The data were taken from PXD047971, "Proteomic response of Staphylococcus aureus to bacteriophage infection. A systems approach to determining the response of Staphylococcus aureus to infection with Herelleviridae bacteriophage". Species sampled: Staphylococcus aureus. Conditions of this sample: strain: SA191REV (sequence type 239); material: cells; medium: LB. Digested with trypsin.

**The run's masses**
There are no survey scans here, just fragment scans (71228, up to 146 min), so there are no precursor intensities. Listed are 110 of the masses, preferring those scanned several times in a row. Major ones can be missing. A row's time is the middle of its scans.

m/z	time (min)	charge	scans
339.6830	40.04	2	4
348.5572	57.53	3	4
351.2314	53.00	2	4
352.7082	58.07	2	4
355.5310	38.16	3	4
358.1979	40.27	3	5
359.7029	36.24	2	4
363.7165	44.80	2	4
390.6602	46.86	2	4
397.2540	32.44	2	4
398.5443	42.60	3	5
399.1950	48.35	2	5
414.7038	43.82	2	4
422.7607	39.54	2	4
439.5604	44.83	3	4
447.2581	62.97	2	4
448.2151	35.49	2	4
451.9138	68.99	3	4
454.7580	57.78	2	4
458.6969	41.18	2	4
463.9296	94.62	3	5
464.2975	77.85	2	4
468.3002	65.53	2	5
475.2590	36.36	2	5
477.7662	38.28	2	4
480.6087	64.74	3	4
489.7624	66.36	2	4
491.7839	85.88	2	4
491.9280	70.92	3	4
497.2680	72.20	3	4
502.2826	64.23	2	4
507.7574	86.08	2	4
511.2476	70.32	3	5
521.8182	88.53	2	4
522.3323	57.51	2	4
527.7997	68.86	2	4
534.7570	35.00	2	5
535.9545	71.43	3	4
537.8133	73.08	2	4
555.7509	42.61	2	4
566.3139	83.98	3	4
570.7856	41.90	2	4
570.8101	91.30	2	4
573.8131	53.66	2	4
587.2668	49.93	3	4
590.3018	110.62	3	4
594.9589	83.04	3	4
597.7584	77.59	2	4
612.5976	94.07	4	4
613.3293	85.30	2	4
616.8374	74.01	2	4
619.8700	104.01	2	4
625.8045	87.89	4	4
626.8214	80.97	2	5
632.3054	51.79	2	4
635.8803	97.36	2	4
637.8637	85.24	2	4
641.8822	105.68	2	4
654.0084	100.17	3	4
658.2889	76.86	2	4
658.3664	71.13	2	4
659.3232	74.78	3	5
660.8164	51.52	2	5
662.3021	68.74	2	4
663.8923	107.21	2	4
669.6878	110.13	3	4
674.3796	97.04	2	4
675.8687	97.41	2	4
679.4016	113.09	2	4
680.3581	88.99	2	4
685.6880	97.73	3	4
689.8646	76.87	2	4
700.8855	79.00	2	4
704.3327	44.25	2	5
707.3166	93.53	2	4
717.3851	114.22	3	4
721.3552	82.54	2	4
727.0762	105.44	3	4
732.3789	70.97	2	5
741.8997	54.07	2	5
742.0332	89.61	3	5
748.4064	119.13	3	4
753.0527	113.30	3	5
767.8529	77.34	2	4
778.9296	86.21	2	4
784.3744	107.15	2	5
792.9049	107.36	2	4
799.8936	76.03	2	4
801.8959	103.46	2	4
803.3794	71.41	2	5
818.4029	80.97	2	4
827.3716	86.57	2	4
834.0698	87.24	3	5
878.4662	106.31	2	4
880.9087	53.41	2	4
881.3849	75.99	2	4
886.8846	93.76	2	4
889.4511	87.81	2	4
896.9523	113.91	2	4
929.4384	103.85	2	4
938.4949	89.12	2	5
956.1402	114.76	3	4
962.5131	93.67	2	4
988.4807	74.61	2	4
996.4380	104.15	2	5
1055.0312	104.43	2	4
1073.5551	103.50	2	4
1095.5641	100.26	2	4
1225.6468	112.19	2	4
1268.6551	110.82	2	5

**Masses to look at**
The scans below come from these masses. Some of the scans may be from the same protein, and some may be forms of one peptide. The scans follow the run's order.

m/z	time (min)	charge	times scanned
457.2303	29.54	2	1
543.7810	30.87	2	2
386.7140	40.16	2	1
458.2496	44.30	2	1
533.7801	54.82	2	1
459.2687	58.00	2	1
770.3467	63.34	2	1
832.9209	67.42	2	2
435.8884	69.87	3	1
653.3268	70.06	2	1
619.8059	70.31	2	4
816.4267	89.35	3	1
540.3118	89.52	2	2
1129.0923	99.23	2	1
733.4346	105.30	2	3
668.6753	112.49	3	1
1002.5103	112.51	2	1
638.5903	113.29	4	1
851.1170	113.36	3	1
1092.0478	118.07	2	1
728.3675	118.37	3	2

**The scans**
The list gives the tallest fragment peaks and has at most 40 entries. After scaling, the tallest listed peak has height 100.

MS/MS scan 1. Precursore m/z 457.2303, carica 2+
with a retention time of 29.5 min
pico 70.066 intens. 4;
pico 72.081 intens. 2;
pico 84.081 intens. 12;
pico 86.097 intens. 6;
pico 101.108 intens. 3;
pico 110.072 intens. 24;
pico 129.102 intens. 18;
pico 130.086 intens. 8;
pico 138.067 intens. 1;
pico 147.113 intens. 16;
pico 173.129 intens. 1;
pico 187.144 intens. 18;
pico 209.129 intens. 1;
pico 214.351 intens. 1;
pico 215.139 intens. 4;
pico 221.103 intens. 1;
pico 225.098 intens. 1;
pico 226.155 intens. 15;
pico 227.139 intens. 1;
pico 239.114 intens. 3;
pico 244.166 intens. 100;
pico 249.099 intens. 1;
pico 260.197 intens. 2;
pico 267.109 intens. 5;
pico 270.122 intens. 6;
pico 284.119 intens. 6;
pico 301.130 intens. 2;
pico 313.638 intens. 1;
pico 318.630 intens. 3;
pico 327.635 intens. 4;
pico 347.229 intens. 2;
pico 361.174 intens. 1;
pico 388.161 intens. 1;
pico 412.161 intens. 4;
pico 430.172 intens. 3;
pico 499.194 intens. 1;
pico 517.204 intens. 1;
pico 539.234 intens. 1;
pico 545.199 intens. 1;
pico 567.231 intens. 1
What it could be:
  HEYHSLK, 99%
Identified fragments:
- 84.081: K-NH3 immonium
- 86.097: L/I immonium
- 101.108: K immonium
- 110.072: H immonium
- 129.102: y1-H2O
- 130.086: y1-NH3
- 147.113: y1
- 239.114: a2
- 249.099: b2-H2O
- 260.197: y2
- 267.109: b2
- 284.119: b4(2+)
- 318.630: b5-H2O(2+)
- 327.635: b5(2+)
- 347.229: y3
- 388.161: internal YHS
- 412.161: b3-H2O
- 430.172: b3
- 517.204: internal EYHS
- 539.234: a4
- 567.231: b4

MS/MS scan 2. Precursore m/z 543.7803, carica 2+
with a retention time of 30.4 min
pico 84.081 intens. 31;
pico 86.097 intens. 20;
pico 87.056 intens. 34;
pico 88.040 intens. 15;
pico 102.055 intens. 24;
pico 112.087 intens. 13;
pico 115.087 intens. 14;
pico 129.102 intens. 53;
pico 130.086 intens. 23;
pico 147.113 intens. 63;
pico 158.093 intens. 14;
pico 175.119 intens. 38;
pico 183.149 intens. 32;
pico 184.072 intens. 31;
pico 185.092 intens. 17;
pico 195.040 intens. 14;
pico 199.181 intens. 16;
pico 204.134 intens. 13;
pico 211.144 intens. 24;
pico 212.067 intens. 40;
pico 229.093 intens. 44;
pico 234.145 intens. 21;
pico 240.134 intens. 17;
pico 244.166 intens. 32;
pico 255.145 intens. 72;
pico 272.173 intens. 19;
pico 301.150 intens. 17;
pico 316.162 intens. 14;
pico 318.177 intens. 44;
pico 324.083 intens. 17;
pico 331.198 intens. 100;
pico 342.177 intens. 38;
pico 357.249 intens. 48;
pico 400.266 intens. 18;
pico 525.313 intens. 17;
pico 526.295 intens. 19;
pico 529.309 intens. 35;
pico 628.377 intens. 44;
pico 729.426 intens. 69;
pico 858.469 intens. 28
What it could be:
  NNETVERPK, 99%
Identified fragments:
- 84.081: K-NH3 immonium
- 87.056: a1
- 102.055: E immonium
- 112.087: R-NH3 immonium
- 129.102: y1-H2O
- 130.086: y1-NH3
- 147.113: y1
- 212.067: b2-NH3
- 229.093: b2
- 244.166: y2
- 400.266: y3
- 529.309: y4
- 628.377: y5
- 729.426: y6
- 858.469: y7

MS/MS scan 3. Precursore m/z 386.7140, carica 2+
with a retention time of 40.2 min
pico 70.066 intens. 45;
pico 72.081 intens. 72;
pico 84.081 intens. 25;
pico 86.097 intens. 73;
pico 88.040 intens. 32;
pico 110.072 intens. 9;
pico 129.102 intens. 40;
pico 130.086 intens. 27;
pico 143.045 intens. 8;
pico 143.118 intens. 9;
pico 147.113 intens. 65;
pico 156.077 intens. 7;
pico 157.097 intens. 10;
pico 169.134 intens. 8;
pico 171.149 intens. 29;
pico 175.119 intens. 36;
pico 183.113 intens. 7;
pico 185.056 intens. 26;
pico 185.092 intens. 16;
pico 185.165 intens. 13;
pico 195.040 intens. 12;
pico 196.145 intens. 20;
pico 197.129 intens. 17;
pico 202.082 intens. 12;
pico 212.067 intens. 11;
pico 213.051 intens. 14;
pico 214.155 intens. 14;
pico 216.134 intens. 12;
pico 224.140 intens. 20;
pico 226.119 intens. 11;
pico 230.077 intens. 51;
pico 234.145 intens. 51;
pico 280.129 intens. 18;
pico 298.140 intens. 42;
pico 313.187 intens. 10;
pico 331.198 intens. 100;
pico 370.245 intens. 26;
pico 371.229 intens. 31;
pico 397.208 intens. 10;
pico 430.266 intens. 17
What it could be:
  DNIVPSK, 98%
Identified fragments:
- 70.066: P immonium
- 72.081: V immonium
- 84.081: K-NH3 immonium
- 86.097: L/I immonium
- 88.040: a1
- 129.102: y1-H2O
- 130.086: y1-NH3
- 147.113: y1
- 157.097: internal PS-CO
- 169.134: internal VP-CO
- 185.092: internal PS
- 197.129: internal VP
- 202.082: a2
- 212.067: b2-H2O
- 213.051: b2-NH3
- 216.134: y2-H2O
- 230.077: b2
- 234.145: y2
- 313.187: y3-H2O
- 331.198: y3
- 430.266: y4

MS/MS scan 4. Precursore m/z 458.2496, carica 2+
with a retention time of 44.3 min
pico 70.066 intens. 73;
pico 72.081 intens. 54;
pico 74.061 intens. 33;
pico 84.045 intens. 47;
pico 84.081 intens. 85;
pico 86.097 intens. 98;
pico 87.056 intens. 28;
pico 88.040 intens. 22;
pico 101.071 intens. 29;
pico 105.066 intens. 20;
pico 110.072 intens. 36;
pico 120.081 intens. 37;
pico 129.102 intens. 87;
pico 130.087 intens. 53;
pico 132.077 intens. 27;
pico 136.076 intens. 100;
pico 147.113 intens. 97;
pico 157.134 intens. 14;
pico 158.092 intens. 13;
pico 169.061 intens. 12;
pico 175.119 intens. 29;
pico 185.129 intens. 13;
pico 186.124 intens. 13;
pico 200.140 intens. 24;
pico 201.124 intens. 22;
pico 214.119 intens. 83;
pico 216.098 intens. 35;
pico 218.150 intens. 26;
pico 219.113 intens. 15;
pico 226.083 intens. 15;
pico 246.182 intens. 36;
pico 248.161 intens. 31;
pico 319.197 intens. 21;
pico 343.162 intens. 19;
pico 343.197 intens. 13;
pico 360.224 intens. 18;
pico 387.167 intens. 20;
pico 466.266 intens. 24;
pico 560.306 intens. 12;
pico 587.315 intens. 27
What it could be:
  NQLNDIAK, 90%
Identified fragments:
- 84.045: Q-NH3 immonium
- 84.081: K-NH3 immonium
- 86.097: L/I immonium
- 87.056: a1
- 88.040: D immonium
- 101.071: Q immonium
- 129.102: y1-H2O
- 130.087: y1-NH3
- 147.113: y1
- 200.140: y2-H2O
- 201.124: y2-NH3
- 218.150: y2
- 226.083: b2-NH3
- 343.162: internal LND
- 560.306: y5

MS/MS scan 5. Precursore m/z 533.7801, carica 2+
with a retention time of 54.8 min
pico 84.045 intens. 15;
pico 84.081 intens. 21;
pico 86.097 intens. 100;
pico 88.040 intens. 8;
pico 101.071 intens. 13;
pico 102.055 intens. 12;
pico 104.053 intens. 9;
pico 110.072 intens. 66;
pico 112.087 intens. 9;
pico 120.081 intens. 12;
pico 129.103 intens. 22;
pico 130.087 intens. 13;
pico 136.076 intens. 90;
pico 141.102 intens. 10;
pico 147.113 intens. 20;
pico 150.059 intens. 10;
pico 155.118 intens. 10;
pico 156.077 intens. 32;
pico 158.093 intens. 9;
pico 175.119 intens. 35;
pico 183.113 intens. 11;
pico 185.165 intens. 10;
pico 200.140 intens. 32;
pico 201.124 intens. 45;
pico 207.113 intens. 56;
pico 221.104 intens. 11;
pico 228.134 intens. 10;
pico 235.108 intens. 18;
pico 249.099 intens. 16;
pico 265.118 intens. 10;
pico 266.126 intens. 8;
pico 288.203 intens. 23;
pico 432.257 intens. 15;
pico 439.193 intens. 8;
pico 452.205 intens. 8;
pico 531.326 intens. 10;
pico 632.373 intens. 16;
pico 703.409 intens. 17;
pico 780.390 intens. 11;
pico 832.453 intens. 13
What it could be:
  AYEATVSIGR, 98%
Identified fragments:
- 84.045: E-H2O immonium
- 86.097: L/I immonium
- 102.055: E immonium
- 112.087: R-NH3 immonium
- 136.076: Y immonium
- 158.093: y1-NH3
- 175.119: y1
- 183.113: internal TV-H2O
- 201.124: internal TV
- 207.113: a2
- 235.108: b2
- 432.257: y4
- 531.326: y5
- 632.373: y6
- 703.409: y7
- 832.453: y8

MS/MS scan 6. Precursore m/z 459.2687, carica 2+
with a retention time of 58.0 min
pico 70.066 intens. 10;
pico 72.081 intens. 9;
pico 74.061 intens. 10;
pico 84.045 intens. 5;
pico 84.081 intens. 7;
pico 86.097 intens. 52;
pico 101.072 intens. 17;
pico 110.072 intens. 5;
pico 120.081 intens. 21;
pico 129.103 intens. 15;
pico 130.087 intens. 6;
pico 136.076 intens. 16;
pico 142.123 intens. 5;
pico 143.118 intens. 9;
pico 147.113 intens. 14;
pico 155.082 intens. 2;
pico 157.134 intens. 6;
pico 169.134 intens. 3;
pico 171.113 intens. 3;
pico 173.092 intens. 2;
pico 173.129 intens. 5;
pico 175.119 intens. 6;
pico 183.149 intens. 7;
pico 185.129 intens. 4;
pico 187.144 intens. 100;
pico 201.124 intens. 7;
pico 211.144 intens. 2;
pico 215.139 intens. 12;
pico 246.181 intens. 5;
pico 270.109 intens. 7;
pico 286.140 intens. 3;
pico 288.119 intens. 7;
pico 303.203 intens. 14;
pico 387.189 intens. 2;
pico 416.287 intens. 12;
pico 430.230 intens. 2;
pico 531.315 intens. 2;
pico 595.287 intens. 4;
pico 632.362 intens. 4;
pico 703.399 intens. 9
What it could be:
  TLATDIGVK, 99%
Identified fragments:
- 72.081: V immonium
- 74.061: a1
- 84.081: K-NH3 immonium
- 86.097: L/I immonium
- 129.103: y1-H2O
- 130.087: y1-NH3
- 143.118: internal IG-CO
- 147.113: y1
- 155.082: internal AT-H2O
- 157.134: internal LA-CO
- 171.113: internal IG
- 173.092: internal AT
- 185.129: internal LA
- 187.144: a2
- 215.139: b2
- 246.181: y2
- 270.109: internal ATD-H2O
- 286.140: internal DIG
- 288.119: internal ATD
- 303.203: y3
- 387.189: internal TDIG
- 416.287: y4
- 531.315: y5
- 632.362: y6
- 703.399: y7

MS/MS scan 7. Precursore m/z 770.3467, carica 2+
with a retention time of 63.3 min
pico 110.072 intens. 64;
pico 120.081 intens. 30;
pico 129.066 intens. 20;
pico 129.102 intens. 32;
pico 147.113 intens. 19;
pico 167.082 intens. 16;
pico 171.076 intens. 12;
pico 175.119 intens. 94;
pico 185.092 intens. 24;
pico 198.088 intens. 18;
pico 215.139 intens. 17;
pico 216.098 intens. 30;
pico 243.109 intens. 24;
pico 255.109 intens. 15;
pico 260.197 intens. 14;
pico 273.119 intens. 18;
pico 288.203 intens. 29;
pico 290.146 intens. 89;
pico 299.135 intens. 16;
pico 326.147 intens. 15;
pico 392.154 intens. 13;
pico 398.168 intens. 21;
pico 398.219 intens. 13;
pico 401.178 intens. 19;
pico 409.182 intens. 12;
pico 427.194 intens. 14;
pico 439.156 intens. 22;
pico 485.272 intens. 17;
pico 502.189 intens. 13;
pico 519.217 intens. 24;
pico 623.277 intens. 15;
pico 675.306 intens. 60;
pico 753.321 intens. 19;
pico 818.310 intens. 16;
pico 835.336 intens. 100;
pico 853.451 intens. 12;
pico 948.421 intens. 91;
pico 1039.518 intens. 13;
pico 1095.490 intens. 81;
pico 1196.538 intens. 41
What it could be:
  AGNTTFLC[Carbamidomethyl]GVNDDR, 99%
Identified fragments:
- 120.081: F immonium
- 129.066: b2
- 175.119: y1
- 198.088: internal NT-H2O
- 216.098: internal NT
- 243.109: b3
- 273.119: y2-NH3
- 290.146: y2
- 326.147: b4-H2O
- 427.194: b5-H2O
- 502.189: y4-NH3
- 519.217: y4
- 675.306: y6
- 818.310: y7-NH3
- 835.336: y7
- 948.421: y8
- 1095.490: y9
- 1196.538: y10

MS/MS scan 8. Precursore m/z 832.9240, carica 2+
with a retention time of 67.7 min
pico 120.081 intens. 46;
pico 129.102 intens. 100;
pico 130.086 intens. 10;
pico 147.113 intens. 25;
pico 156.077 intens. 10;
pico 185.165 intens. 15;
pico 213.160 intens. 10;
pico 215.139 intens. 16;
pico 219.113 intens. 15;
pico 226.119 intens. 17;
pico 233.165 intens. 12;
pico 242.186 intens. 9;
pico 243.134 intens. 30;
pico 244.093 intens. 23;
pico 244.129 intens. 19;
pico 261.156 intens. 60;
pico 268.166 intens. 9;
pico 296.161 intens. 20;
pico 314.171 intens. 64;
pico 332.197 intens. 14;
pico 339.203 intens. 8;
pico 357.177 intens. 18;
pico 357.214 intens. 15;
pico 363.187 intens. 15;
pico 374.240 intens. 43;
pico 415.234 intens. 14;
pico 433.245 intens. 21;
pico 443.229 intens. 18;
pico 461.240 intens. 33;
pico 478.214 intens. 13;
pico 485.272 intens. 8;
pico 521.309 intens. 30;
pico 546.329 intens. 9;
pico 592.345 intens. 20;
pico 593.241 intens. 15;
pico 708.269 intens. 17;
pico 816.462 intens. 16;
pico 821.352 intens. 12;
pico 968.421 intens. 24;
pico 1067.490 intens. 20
What it could be:
  IKDQIVFIDDDSEK, 99%
Identified fragments:
- 120.081: F immonium
- 129.102: y1-H2O
- 130.086: y1-NH3
- 147.113: y1
- 242.186: b2
- 339.203: b3-H2O
- 357.177: internal DQI
- 357.214: b3
- 363.187: y3
- 478.214: y4
- 485.272: b4
- 593.241: y5
- 708.269: y6
- 821.352: y7
- 968.421: y8
- 1067.490: y9

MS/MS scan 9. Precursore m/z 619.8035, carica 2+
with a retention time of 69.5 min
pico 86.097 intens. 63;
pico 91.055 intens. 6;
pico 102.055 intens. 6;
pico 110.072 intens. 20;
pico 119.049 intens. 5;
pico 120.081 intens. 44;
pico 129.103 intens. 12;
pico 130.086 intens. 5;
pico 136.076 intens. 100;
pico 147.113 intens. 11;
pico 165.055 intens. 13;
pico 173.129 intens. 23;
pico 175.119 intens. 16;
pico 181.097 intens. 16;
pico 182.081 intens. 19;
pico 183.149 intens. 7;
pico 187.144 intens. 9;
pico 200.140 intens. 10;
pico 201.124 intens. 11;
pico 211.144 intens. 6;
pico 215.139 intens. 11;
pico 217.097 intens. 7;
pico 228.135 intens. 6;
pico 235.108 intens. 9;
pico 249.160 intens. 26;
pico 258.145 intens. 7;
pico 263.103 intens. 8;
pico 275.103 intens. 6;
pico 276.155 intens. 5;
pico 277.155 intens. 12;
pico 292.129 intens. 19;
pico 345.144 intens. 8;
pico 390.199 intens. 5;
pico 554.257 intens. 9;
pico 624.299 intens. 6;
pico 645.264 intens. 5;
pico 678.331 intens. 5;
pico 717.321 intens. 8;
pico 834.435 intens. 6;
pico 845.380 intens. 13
What it could be:
  SLSEHYQVLY, 75%
  anything else, 25%
Identified fragments:
- 86.097: L/I immonium
- 102.055: E immonium
- 110.072: H immonium
- 136.076: Y immonium
- 173.129: a2
- 182.081: y1
- 200.140: internal QV-CO
- 201.124: b2
- 228.135: internal QV
- 277.155: y2-H2O
- 292.129: internal YQ
- 554.257: b5
- 717.321: b6
- 845.380: b7

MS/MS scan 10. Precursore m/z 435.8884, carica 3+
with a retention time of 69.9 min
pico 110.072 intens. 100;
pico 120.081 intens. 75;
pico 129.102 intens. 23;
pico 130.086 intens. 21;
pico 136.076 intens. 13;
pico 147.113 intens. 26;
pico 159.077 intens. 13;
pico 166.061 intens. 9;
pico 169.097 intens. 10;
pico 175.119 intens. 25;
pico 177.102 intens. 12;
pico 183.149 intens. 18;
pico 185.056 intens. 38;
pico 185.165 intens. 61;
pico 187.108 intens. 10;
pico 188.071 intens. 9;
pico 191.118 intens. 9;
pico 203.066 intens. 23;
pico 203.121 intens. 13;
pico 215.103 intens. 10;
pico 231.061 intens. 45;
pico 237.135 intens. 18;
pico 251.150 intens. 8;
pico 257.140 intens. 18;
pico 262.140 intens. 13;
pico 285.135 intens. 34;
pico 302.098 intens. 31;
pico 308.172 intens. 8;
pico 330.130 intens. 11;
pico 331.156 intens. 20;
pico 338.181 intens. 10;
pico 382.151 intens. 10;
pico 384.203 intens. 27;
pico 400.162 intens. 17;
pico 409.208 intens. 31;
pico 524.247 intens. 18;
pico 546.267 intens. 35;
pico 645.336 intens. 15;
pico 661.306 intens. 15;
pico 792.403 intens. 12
What it could be:
  IVDDAFVHFDK, 99%
Identified fragments:
- 110.072: H immonium
- 120.081: F immonium
- 129.102: y1-H2O
- 130.086: y1-NH3
- 147.113: y1
- 185.165: a2
- 187.108: internal VD-CO
- 203.066: internal DD-CO
- 215.103: internal VD
- 231.061: internal DD
- 237.135: internal VH
- 257.140: internal HF-CO
- 262.140: y2
- 285.135: internal HF
- 302.098: internal DDA
- 330.130: internal VDD
- 384.203: internal FVH
- 400.162: internal HFD
- 409.208: y3
- 546.267: y4
- 645.336: y5
- 792.403: y6

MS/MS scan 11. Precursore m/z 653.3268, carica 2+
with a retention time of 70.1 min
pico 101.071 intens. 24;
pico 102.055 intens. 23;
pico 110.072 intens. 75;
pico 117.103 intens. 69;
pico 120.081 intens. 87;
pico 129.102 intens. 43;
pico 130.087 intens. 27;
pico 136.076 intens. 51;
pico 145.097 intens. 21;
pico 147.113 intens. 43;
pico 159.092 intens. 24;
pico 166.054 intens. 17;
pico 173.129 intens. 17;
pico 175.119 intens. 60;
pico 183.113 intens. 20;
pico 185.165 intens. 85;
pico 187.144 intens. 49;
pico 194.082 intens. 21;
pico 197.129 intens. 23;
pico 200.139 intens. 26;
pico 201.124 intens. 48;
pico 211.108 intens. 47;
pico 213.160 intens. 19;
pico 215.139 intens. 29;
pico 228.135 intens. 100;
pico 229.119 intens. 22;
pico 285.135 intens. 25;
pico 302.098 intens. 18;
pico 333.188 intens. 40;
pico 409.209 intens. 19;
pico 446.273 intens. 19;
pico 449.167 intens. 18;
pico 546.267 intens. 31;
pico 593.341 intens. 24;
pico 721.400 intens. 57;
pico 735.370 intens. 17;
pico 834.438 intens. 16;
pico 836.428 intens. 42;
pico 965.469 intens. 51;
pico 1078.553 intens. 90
Same neutral mass as scan 10, in a different charge state and at about the same time. The peaks in common include that scan's y1, y3 and y4.
What it could be:
  IVDDAFVHFDK, 70%
  anything else, 30%
Identified fragments:
- 110.072: H immonium
- 120.081: F immonium
- 129.102: y1-H2O
- 130.087: y1-NH3
- 147.113: y1
- 185.165: a2
- 213.160: b2
- 302.098: internal DDA
- 409.209: y3
- 449.167: internal DDAF
- 546.267: y4

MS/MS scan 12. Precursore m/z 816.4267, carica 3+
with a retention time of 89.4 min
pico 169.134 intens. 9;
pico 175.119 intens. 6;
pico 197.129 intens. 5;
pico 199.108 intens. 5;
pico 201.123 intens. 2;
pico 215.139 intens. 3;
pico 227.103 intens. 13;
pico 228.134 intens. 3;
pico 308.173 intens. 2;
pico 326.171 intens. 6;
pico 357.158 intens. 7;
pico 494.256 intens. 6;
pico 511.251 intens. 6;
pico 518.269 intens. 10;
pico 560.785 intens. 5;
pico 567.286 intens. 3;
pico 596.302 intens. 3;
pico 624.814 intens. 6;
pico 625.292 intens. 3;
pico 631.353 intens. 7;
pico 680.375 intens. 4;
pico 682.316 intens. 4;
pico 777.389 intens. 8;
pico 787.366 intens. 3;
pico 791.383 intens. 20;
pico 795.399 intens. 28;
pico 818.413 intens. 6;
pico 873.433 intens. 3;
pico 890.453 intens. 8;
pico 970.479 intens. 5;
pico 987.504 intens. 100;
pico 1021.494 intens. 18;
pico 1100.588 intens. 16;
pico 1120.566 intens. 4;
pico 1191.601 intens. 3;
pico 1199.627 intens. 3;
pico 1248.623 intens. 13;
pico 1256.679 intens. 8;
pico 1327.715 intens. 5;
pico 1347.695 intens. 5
What it could be:
  IGHTGTLDPEVAGVLPVC[Carbamidomethyl]IGNATR, 99%
Identified fragments:
- 169.134: internal PV-CO
- 175.119: y1
- 197.129: internal PV
- 199.108: internal PE-CO
- 215.139: internal TL
- 227.103: internal PE
- 228.134: internal VAG
- 308.173: b3
- 326.171: internal LDP
- 357.158: internal PVC[Carbamidomethyl]
- 494.256: y9(2+)
- 511.251: b10(2+)
- 518.269: y5
- 560.785: b11(2+)
- 567.286: b6
- 596.302: b12(2+)
- 624.814: b13(2+)
- 631.353: y6
- 680.375: b7
- 777.389: b8-H2O
- 791.383: y7
- 795.399: b8
- 873.433: y8-NH3
- 890.453: y8
- 970.479: y9-NH3
- 987.504: y9
- 1021.494: b10
- 1100.588: y10
- 1120.566: b11
- 1191.601: b12
- 1248.623: b13
- 1256.679: y12
- 1327.715: y13
- 1347.695: b14

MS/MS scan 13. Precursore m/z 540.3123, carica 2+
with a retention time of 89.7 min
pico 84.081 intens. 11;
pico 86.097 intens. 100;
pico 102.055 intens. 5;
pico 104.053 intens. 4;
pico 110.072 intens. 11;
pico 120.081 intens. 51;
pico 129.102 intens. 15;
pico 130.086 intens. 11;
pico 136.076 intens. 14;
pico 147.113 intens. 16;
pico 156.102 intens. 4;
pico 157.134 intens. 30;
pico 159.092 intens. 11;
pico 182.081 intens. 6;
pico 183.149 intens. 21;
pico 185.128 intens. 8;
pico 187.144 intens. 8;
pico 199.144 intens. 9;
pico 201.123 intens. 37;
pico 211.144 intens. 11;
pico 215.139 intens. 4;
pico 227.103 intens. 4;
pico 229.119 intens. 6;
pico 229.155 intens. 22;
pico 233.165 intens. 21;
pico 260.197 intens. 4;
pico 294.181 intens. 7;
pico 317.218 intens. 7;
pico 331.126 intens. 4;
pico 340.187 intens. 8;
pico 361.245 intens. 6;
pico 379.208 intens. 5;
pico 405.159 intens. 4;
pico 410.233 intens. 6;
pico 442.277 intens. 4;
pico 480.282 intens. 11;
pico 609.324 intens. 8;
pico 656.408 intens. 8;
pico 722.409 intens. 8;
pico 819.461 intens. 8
What it could be:
  LFPLEYGLK, 99%
Identified fragments:
- 84.081: K-NH3 immonium
- 86.097: L/I immonium
- 102.055: E immonium
- 120.081: F immonium
- 129.102: y1-H2O
- 130.086: y1-NH3
- 136.076: Y immonium
- 147.113: y1
- 183.149: internal PL-CO
- 211.144: internal PL
- 233.165: a2
- 260.197: y2
- 317.218: y3
- 340.187: internal PLE
- 410.233: y7(2+)
- 480.282: y4
- 609.324: y5
- 722.409: y6
- 819.461: y7

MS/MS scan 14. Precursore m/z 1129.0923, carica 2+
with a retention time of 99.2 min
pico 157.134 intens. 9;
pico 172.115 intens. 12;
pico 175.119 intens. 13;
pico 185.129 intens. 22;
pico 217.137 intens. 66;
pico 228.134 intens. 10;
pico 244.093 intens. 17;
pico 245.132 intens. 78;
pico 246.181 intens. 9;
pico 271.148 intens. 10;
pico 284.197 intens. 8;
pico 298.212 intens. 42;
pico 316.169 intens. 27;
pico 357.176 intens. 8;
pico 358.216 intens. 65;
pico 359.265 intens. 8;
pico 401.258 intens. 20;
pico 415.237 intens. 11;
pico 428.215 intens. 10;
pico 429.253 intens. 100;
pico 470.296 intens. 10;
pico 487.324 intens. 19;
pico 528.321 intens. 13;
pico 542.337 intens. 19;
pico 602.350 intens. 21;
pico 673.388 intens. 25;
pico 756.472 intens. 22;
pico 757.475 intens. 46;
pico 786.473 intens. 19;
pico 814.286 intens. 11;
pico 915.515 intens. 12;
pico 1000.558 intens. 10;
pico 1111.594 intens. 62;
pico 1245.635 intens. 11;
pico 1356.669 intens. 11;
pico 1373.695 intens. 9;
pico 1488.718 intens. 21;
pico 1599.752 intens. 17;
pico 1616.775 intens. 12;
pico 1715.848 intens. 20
What it could be:
  MIIAIVQDQDSQELADQLVK, 99%
Identified fragments:
- 157.134: internal IA-CO
- 185.129: internal IA
- 217.137: a2
- 228.134: internal VQ
- 244.093: internal QD
- 245.132: b2
- 246.181: y2
- 284.197: internal AIV
- 298.212: internal IIA
- 357.176: internal DQL
- 358.216: b3
- 359.265: y3
- 401.258: a4
- 428.215: internal LADQ
- 429.253: b4
- 470.296: y4-NH3
- 487.324: y4
- 542.337: b5
- 602.350: y5
- 673.388: y6
- 786.473: y7
- 915.515: y8
- 1245.635: y11
- 1356.669: y12-NH3
- 1373.695: y12
- 1488.718: y13
- 1599.752: y14-NH3
- 1616.775: y14
- 1715.848: y15

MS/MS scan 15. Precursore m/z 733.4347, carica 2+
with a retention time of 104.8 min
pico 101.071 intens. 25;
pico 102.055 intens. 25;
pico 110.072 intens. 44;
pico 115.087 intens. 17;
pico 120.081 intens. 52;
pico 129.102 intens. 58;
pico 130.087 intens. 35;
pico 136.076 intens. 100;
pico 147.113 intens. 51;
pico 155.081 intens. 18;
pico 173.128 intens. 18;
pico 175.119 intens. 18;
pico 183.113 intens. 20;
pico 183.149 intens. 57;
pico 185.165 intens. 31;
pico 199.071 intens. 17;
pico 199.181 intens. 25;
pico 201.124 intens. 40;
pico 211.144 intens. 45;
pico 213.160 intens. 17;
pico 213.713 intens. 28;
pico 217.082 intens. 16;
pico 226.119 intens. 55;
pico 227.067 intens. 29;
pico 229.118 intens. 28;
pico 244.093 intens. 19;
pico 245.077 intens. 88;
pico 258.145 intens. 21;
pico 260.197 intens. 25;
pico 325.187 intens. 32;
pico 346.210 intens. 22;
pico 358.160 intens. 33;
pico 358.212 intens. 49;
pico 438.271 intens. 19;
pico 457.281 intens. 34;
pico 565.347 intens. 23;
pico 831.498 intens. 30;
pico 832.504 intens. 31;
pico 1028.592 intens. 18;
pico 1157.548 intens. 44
What it could be:
  LPQVINEAVEILK, 90%
Identified fragments:
- 101.071: Q immonium
- 102.055: E immonium
- 129.102: y1-H2O
- 130.087: y1-NH3
- 147.113: y1
- 183.149: a2
- 211.144: b2
- 260.197: y2
- 438.271: b4
- 1028.592: y9

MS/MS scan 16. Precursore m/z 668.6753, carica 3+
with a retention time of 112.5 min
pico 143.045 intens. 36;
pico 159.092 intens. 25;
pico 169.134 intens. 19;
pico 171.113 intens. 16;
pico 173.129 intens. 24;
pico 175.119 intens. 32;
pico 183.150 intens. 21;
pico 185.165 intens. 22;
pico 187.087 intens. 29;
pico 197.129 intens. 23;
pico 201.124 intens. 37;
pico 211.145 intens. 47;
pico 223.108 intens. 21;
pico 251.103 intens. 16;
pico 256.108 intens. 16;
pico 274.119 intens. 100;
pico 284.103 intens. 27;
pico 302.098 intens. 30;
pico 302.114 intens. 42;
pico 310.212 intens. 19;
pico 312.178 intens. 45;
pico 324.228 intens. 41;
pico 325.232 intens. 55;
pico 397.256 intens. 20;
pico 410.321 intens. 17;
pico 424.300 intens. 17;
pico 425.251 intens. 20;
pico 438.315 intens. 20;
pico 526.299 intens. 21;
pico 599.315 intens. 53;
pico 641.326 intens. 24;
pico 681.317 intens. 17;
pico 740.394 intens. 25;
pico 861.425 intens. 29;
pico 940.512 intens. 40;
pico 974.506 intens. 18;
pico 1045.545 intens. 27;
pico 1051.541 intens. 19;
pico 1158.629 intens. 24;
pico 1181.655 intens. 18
What it could be:
  DWASLSYLQSLVDEHIK, 90%
Identified fragments:
- 159.092: W immonium
- 274.119: a2
- 284.103: b2-H2O
- 302.114: b2
- 397.256: y3
- 526.299: y4
- 641.326: y5
- 740.394: y6
- 940.512: y8
- 1051.541: y9-NH3
- 1181.655: y10

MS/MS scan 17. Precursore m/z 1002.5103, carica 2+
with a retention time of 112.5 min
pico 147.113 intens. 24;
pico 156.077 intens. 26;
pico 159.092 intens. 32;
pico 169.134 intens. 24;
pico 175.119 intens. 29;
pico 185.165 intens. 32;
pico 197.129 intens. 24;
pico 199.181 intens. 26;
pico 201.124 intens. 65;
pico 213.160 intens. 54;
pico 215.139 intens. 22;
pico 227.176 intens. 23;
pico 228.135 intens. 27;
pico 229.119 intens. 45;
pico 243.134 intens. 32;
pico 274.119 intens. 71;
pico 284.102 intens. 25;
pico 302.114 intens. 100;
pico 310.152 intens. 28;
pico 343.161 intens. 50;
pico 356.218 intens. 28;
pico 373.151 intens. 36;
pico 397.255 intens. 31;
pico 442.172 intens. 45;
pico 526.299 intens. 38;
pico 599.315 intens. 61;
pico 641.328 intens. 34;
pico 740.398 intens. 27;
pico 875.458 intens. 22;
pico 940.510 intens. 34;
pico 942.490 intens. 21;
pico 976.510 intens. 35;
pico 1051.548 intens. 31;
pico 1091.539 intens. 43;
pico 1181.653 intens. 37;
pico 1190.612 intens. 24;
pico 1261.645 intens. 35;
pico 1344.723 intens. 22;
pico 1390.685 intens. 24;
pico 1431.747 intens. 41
Same neutral mass as scan 16, in a different charge state and at about the same time. The peaks in common include that scan's b2, y3, y4, y5, y6, y8 and y10.
What it could be:
  DWASLSYLQSLVDEHIK, 99%
Identified fragments:
- 147.113: y1
- 159.092: W immonium
- 185.165: internal LV-CO
- 201.124: internal SL
- 213.160: internal LV
- 274.119: a2
- 284.102: b2-H2O
- 302.114: b2
- 373.151: b3
- 397.255: y3
- 442.172: b4-H2O
- 526.299: y4
- 641.328: y5
- 740.398: y6
- 940.510: y8
- 1051.548: y9-NH3
- 1181.653: y10
- 1344.723: y11
- 1431.747: y12

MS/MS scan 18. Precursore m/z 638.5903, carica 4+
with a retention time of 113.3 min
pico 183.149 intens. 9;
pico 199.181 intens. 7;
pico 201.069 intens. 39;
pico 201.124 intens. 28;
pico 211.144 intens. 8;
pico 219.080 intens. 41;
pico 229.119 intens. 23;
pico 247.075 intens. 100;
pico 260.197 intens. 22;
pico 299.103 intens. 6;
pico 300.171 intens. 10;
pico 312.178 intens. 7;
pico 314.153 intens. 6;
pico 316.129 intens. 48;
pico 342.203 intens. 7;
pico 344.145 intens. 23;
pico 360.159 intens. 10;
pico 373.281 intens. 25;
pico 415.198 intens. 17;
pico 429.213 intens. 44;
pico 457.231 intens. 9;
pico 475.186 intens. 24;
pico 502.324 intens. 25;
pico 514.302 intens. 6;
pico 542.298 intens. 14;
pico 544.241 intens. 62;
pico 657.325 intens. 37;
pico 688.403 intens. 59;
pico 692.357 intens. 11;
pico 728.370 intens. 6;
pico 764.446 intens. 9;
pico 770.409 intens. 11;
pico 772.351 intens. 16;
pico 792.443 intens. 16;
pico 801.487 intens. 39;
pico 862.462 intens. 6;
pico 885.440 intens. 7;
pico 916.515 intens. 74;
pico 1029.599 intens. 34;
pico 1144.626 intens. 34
What it could be:
  VLRPYYPFPLIVDDAFVHFDK, 60%
  anything else, 40%
Identified fragments:
- 728.370: y18(3+)
- 764.446: a6
- 792.443: b6

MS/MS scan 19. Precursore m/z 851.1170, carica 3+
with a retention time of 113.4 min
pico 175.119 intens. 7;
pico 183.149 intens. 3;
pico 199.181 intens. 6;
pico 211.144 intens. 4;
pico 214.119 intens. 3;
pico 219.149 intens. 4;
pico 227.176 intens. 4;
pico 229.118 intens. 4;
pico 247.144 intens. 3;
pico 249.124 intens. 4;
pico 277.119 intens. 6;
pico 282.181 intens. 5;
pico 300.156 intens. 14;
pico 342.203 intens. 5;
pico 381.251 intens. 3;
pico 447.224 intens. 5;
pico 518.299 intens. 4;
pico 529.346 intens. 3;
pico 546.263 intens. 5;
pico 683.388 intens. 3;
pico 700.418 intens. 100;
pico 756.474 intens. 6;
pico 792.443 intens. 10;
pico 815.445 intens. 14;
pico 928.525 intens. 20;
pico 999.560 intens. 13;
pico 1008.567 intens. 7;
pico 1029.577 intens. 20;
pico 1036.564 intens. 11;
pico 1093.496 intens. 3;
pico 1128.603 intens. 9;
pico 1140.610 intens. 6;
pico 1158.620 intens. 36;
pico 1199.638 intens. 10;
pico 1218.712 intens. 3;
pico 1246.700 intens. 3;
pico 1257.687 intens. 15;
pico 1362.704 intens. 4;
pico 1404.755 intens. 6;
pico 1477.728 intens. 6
What it could be:
  VLRPYYPFPLIVDDAFVHFDK, 90%
Identified fragments:
- 546.263: y4
- 792.443: b6
- 1008.567: a8
- 1036.564: b8
- 1093.496: y9
- 1218.712: a10
- 1246.700: b10

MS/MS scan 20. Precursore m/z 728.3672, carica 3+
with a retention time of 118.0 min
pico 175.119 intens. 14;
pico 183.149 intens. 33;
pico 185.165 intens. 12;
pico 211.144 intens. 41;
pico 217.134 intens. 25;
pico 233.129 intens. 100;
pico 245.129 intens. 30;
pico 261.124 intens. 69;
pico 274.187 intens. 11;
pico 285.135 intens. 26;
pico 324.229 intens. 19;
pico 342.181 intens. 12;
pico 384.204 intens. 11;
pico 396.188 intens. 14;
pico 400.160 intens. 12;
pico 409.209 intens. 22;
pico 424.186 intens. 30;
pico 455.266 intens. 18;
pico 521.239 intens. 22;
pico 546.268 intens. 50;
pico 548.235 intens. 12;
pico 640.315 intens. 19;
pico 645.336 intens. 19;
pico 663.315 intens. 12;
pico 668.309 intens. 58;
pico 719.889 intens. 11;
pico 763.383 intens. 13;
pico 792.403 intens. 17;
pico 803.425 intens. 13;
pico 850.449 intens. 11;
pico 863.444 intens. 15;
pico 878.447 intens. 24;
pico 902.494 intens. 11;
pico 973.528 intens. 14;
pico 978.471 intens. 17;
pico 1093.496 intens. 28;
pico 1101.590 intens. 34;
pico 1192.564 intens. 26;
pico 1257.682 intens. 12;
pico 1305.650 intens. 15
Compared with scan 19, the neutral mass is about 368.25 Da lighter. Shared peaks include that scan's y4 and y9. Shifted by that mass: that scan's b6 to 424.186 (b3 here), b8 to 668.309 (b5 here), b10 to 878.447 (b7 here).
What it could be:
  PYYPFPLIVDDAFVHFDK, 99%
Identified fragments:
- 183.149: internal PL-CO
- 211.144: internal PL
- 217.134: internal PF-CO
- 233.129: a2
- 245.129: internal PF
- 261.124: b2
- 285.135: internal HF
- 324.229: internal PLI
- 342.181: internal PFP
- 384.204: internal FVH
- 396.188: a3
- 400.160: internal HFD
- 409.209: y3
- 424.186: b3
- 455.266: internal PFPL
- 521.239: b4
- 546.268: y4
- 640.315: a5
- 645.336: y5
- 668.309: b5
- 792.403: y6
- 850.449: a7
- 863.444: y7
- 878.447: b7
- 973.528: b8-H2O
- 978.471: y8
- 1093.496: y9
- 1192.564: y10
- 1305.650: y11

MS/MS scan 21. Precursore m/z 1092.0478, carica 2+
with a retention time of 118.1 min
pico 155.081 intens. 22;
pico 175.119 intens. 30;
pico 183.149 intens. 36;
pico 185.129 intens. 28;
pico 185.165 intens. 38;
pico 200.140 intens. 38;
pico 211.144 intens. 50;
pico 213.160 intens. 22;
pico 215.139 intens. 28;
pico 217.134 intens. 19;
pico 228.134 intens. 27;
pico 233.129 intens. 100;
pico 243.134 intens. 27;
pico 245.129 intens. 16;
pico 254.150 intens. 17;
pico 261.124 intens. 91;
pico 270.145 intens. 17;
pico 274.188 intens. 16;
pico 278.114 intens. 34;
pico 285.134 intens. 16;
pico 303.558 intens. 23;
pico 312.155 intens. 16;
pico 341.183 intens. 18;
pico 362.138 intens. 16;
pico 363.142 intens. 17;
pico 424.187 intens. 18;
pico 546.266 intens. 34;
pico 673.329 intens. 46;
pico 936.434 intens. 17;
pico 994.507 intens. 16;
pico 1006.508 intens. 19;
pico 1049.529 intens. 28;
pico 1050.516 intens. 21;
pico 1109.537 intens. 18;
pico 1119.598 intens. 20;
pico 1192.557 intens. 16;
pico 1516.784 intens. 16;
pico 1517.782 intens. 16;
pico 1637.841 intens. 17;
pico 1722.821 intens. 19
What it could be:
  PYYPFPLIVDDAFVHFDK, 40%
  anything else, 60%
Identified fragments:
- 233.129: a2
- 261.124: b2
- 424.187: b3
- 546.266: y4
- 1192.557: y10
- 1637.841: b14

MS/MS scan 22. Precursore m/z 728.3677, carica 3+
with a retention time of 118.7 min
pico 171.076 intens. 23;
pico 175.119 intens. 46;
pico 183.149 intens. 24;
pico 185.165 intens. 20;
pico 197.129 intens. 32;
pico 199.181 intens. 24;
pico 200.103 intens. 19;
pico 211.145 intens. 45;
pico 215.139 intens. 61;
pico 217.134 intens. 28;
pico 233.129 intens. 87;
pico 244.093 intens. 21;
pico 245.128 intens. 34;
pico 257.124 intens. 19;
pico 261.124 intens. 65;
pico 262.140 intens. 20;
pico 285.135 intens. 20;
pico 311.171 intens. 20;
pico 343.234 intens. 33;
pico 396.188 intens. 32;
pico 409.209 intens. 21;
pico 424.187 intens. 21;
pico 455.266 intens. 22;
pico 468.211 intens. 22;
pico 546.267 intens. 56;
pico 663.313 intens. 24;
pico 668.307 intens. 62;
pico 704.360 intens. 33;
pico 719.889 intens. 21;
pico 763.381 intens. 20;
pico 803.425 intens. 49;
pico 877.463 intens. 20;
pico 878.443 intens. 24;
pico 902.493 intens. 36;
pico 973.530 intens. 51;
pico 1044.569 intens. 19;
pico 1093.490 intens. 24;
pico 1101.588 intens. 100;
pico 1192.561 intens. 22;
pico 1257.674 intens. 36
The same precursor as scan 20. The peaks in common include that scan's b2, b3, b5, b7, y3, y4, y9 and y10.
What it could be:
  PYYPFPLIVDDAFVHFDK, 99%
Identified fragments:
- 233.129: a2
- 261.124: b2
- 262.140: y2
- 396.188: a3
- 409.209: y3
- 424.187: b3
- 455.266: internal PFPL
- 546.267: y4
- 668.307: b5
- 878.443: b7
- 973.530: b8-H2O
- 1093.490: y9
- 1192.561: y10

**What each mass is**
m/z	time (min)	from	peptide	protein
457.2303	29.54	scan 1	HEYHSLK	DNA repair protein Rad50 (A0A2C9TJZ8)
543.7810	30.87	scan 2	NNETVERPK	truB
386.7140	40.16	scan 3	DNIVPSK	DNA repair protein Rad50 (A0A2C9TJZ8)
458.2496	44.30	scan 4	NQLNDIAK	DNA repair protein Rad50 (A0A2C9TJZ8)
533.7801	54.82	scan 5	AYEATVSIGR	truB
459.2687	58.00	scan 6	TLATDIGVK	truB
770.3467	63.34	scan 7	AGNTTFLC[Carbamidomethyl]GVNDDR	Protein from nitrogen regulatory protein P-II (GLNB) family (A0A6A8G0N4)
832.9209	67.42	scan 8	IKDQIVFIDDDSEK	truB
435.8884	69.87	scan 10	IVDDAFVHFDK	DNA repair protein Rad50 (A0A2C9TJZ8)
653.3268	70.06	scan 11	IVDDAFVHFDK (uncertain)	DNA repair protein Rad50 (A0A2C9TJZ8), if the peptide is right
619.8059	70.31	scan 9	SLSEHYQVLY (uncertain)	DNA repair protein Rad50 (A0A2C9TJZ8), if the peptide is right
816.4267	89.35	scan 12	IGHTGTLDPEVAGVLPVC[Carbamidomethyl]IGNATR	truB
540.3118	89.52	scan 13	LFPLEYGLK	truB
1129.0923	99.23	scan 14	MIIAIVQDQDSQELADQLVK	Protein from nitrogen regulatory protein P-II (GLNB) family (A0A6A8G0N4)
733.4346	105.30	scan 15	LPQVINEAVEILK	DNA repair protein Rad50 (A0A2C9TJZ8)
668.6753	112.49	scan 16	DWASLSYLQSLVDEHIK	DNA repair protein Rad50 (A0A2C9TJZ8)
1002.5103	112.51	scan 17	DWASLSYLQSLVDEHIK	DNA repair protein Rad50 (A0A2C9TJZ8)
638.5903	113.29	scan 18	VLRPYYPFPLIVDDAFVHFDK (uncertain)	DNA repair protein Rad50 (A0A2C9TJZ8), if the peptide is right
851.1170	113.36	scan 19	VLRPYYPFPLIVDDAFVHFDK	DNA repair protein Rad50 (A0A2C9TJZ8)
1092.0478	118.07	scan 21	PYYPFPLIVDDAFVHFDK (only a guess)	DNA repair protein Rad50 (A0A2C9TJZ8), if the peptide is right
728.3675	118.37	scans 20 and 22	PYYPFPLIVDDAFVHFDK	DNA repair protein Rad50 (A0A2C9TJZ8)

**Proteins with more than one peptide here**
- Scans 1, 3, 4, 10, 15, 16, 17, 19, 20 and 22: 8 peptides of DNA repair protein Rad50 (EQ90_10465, A0A2C9TJZ8). These scans cover residues 810-841, 848-860, 911-931 and 958-964 of its 978 residues. Scans 9, 11, 18 and 21 may belong here too.
- Scans 2, 5, 6, 8, 12 and 13: 6 peptides of tRNA pseudouridine synthase B (truB, P65854). These scans cover residues 32-55, 66-75, 136-144, 181-189, 231-239 and 270-283 of its 305 residues.
- Scans 7 and 14: 2 peptides of Protein from nitrogen regulatory protein P-II (GLNB) family (GF572_10425, A0A6A8G0N4). These scans cover residues 3-22 and 39-52 of its 111 residues.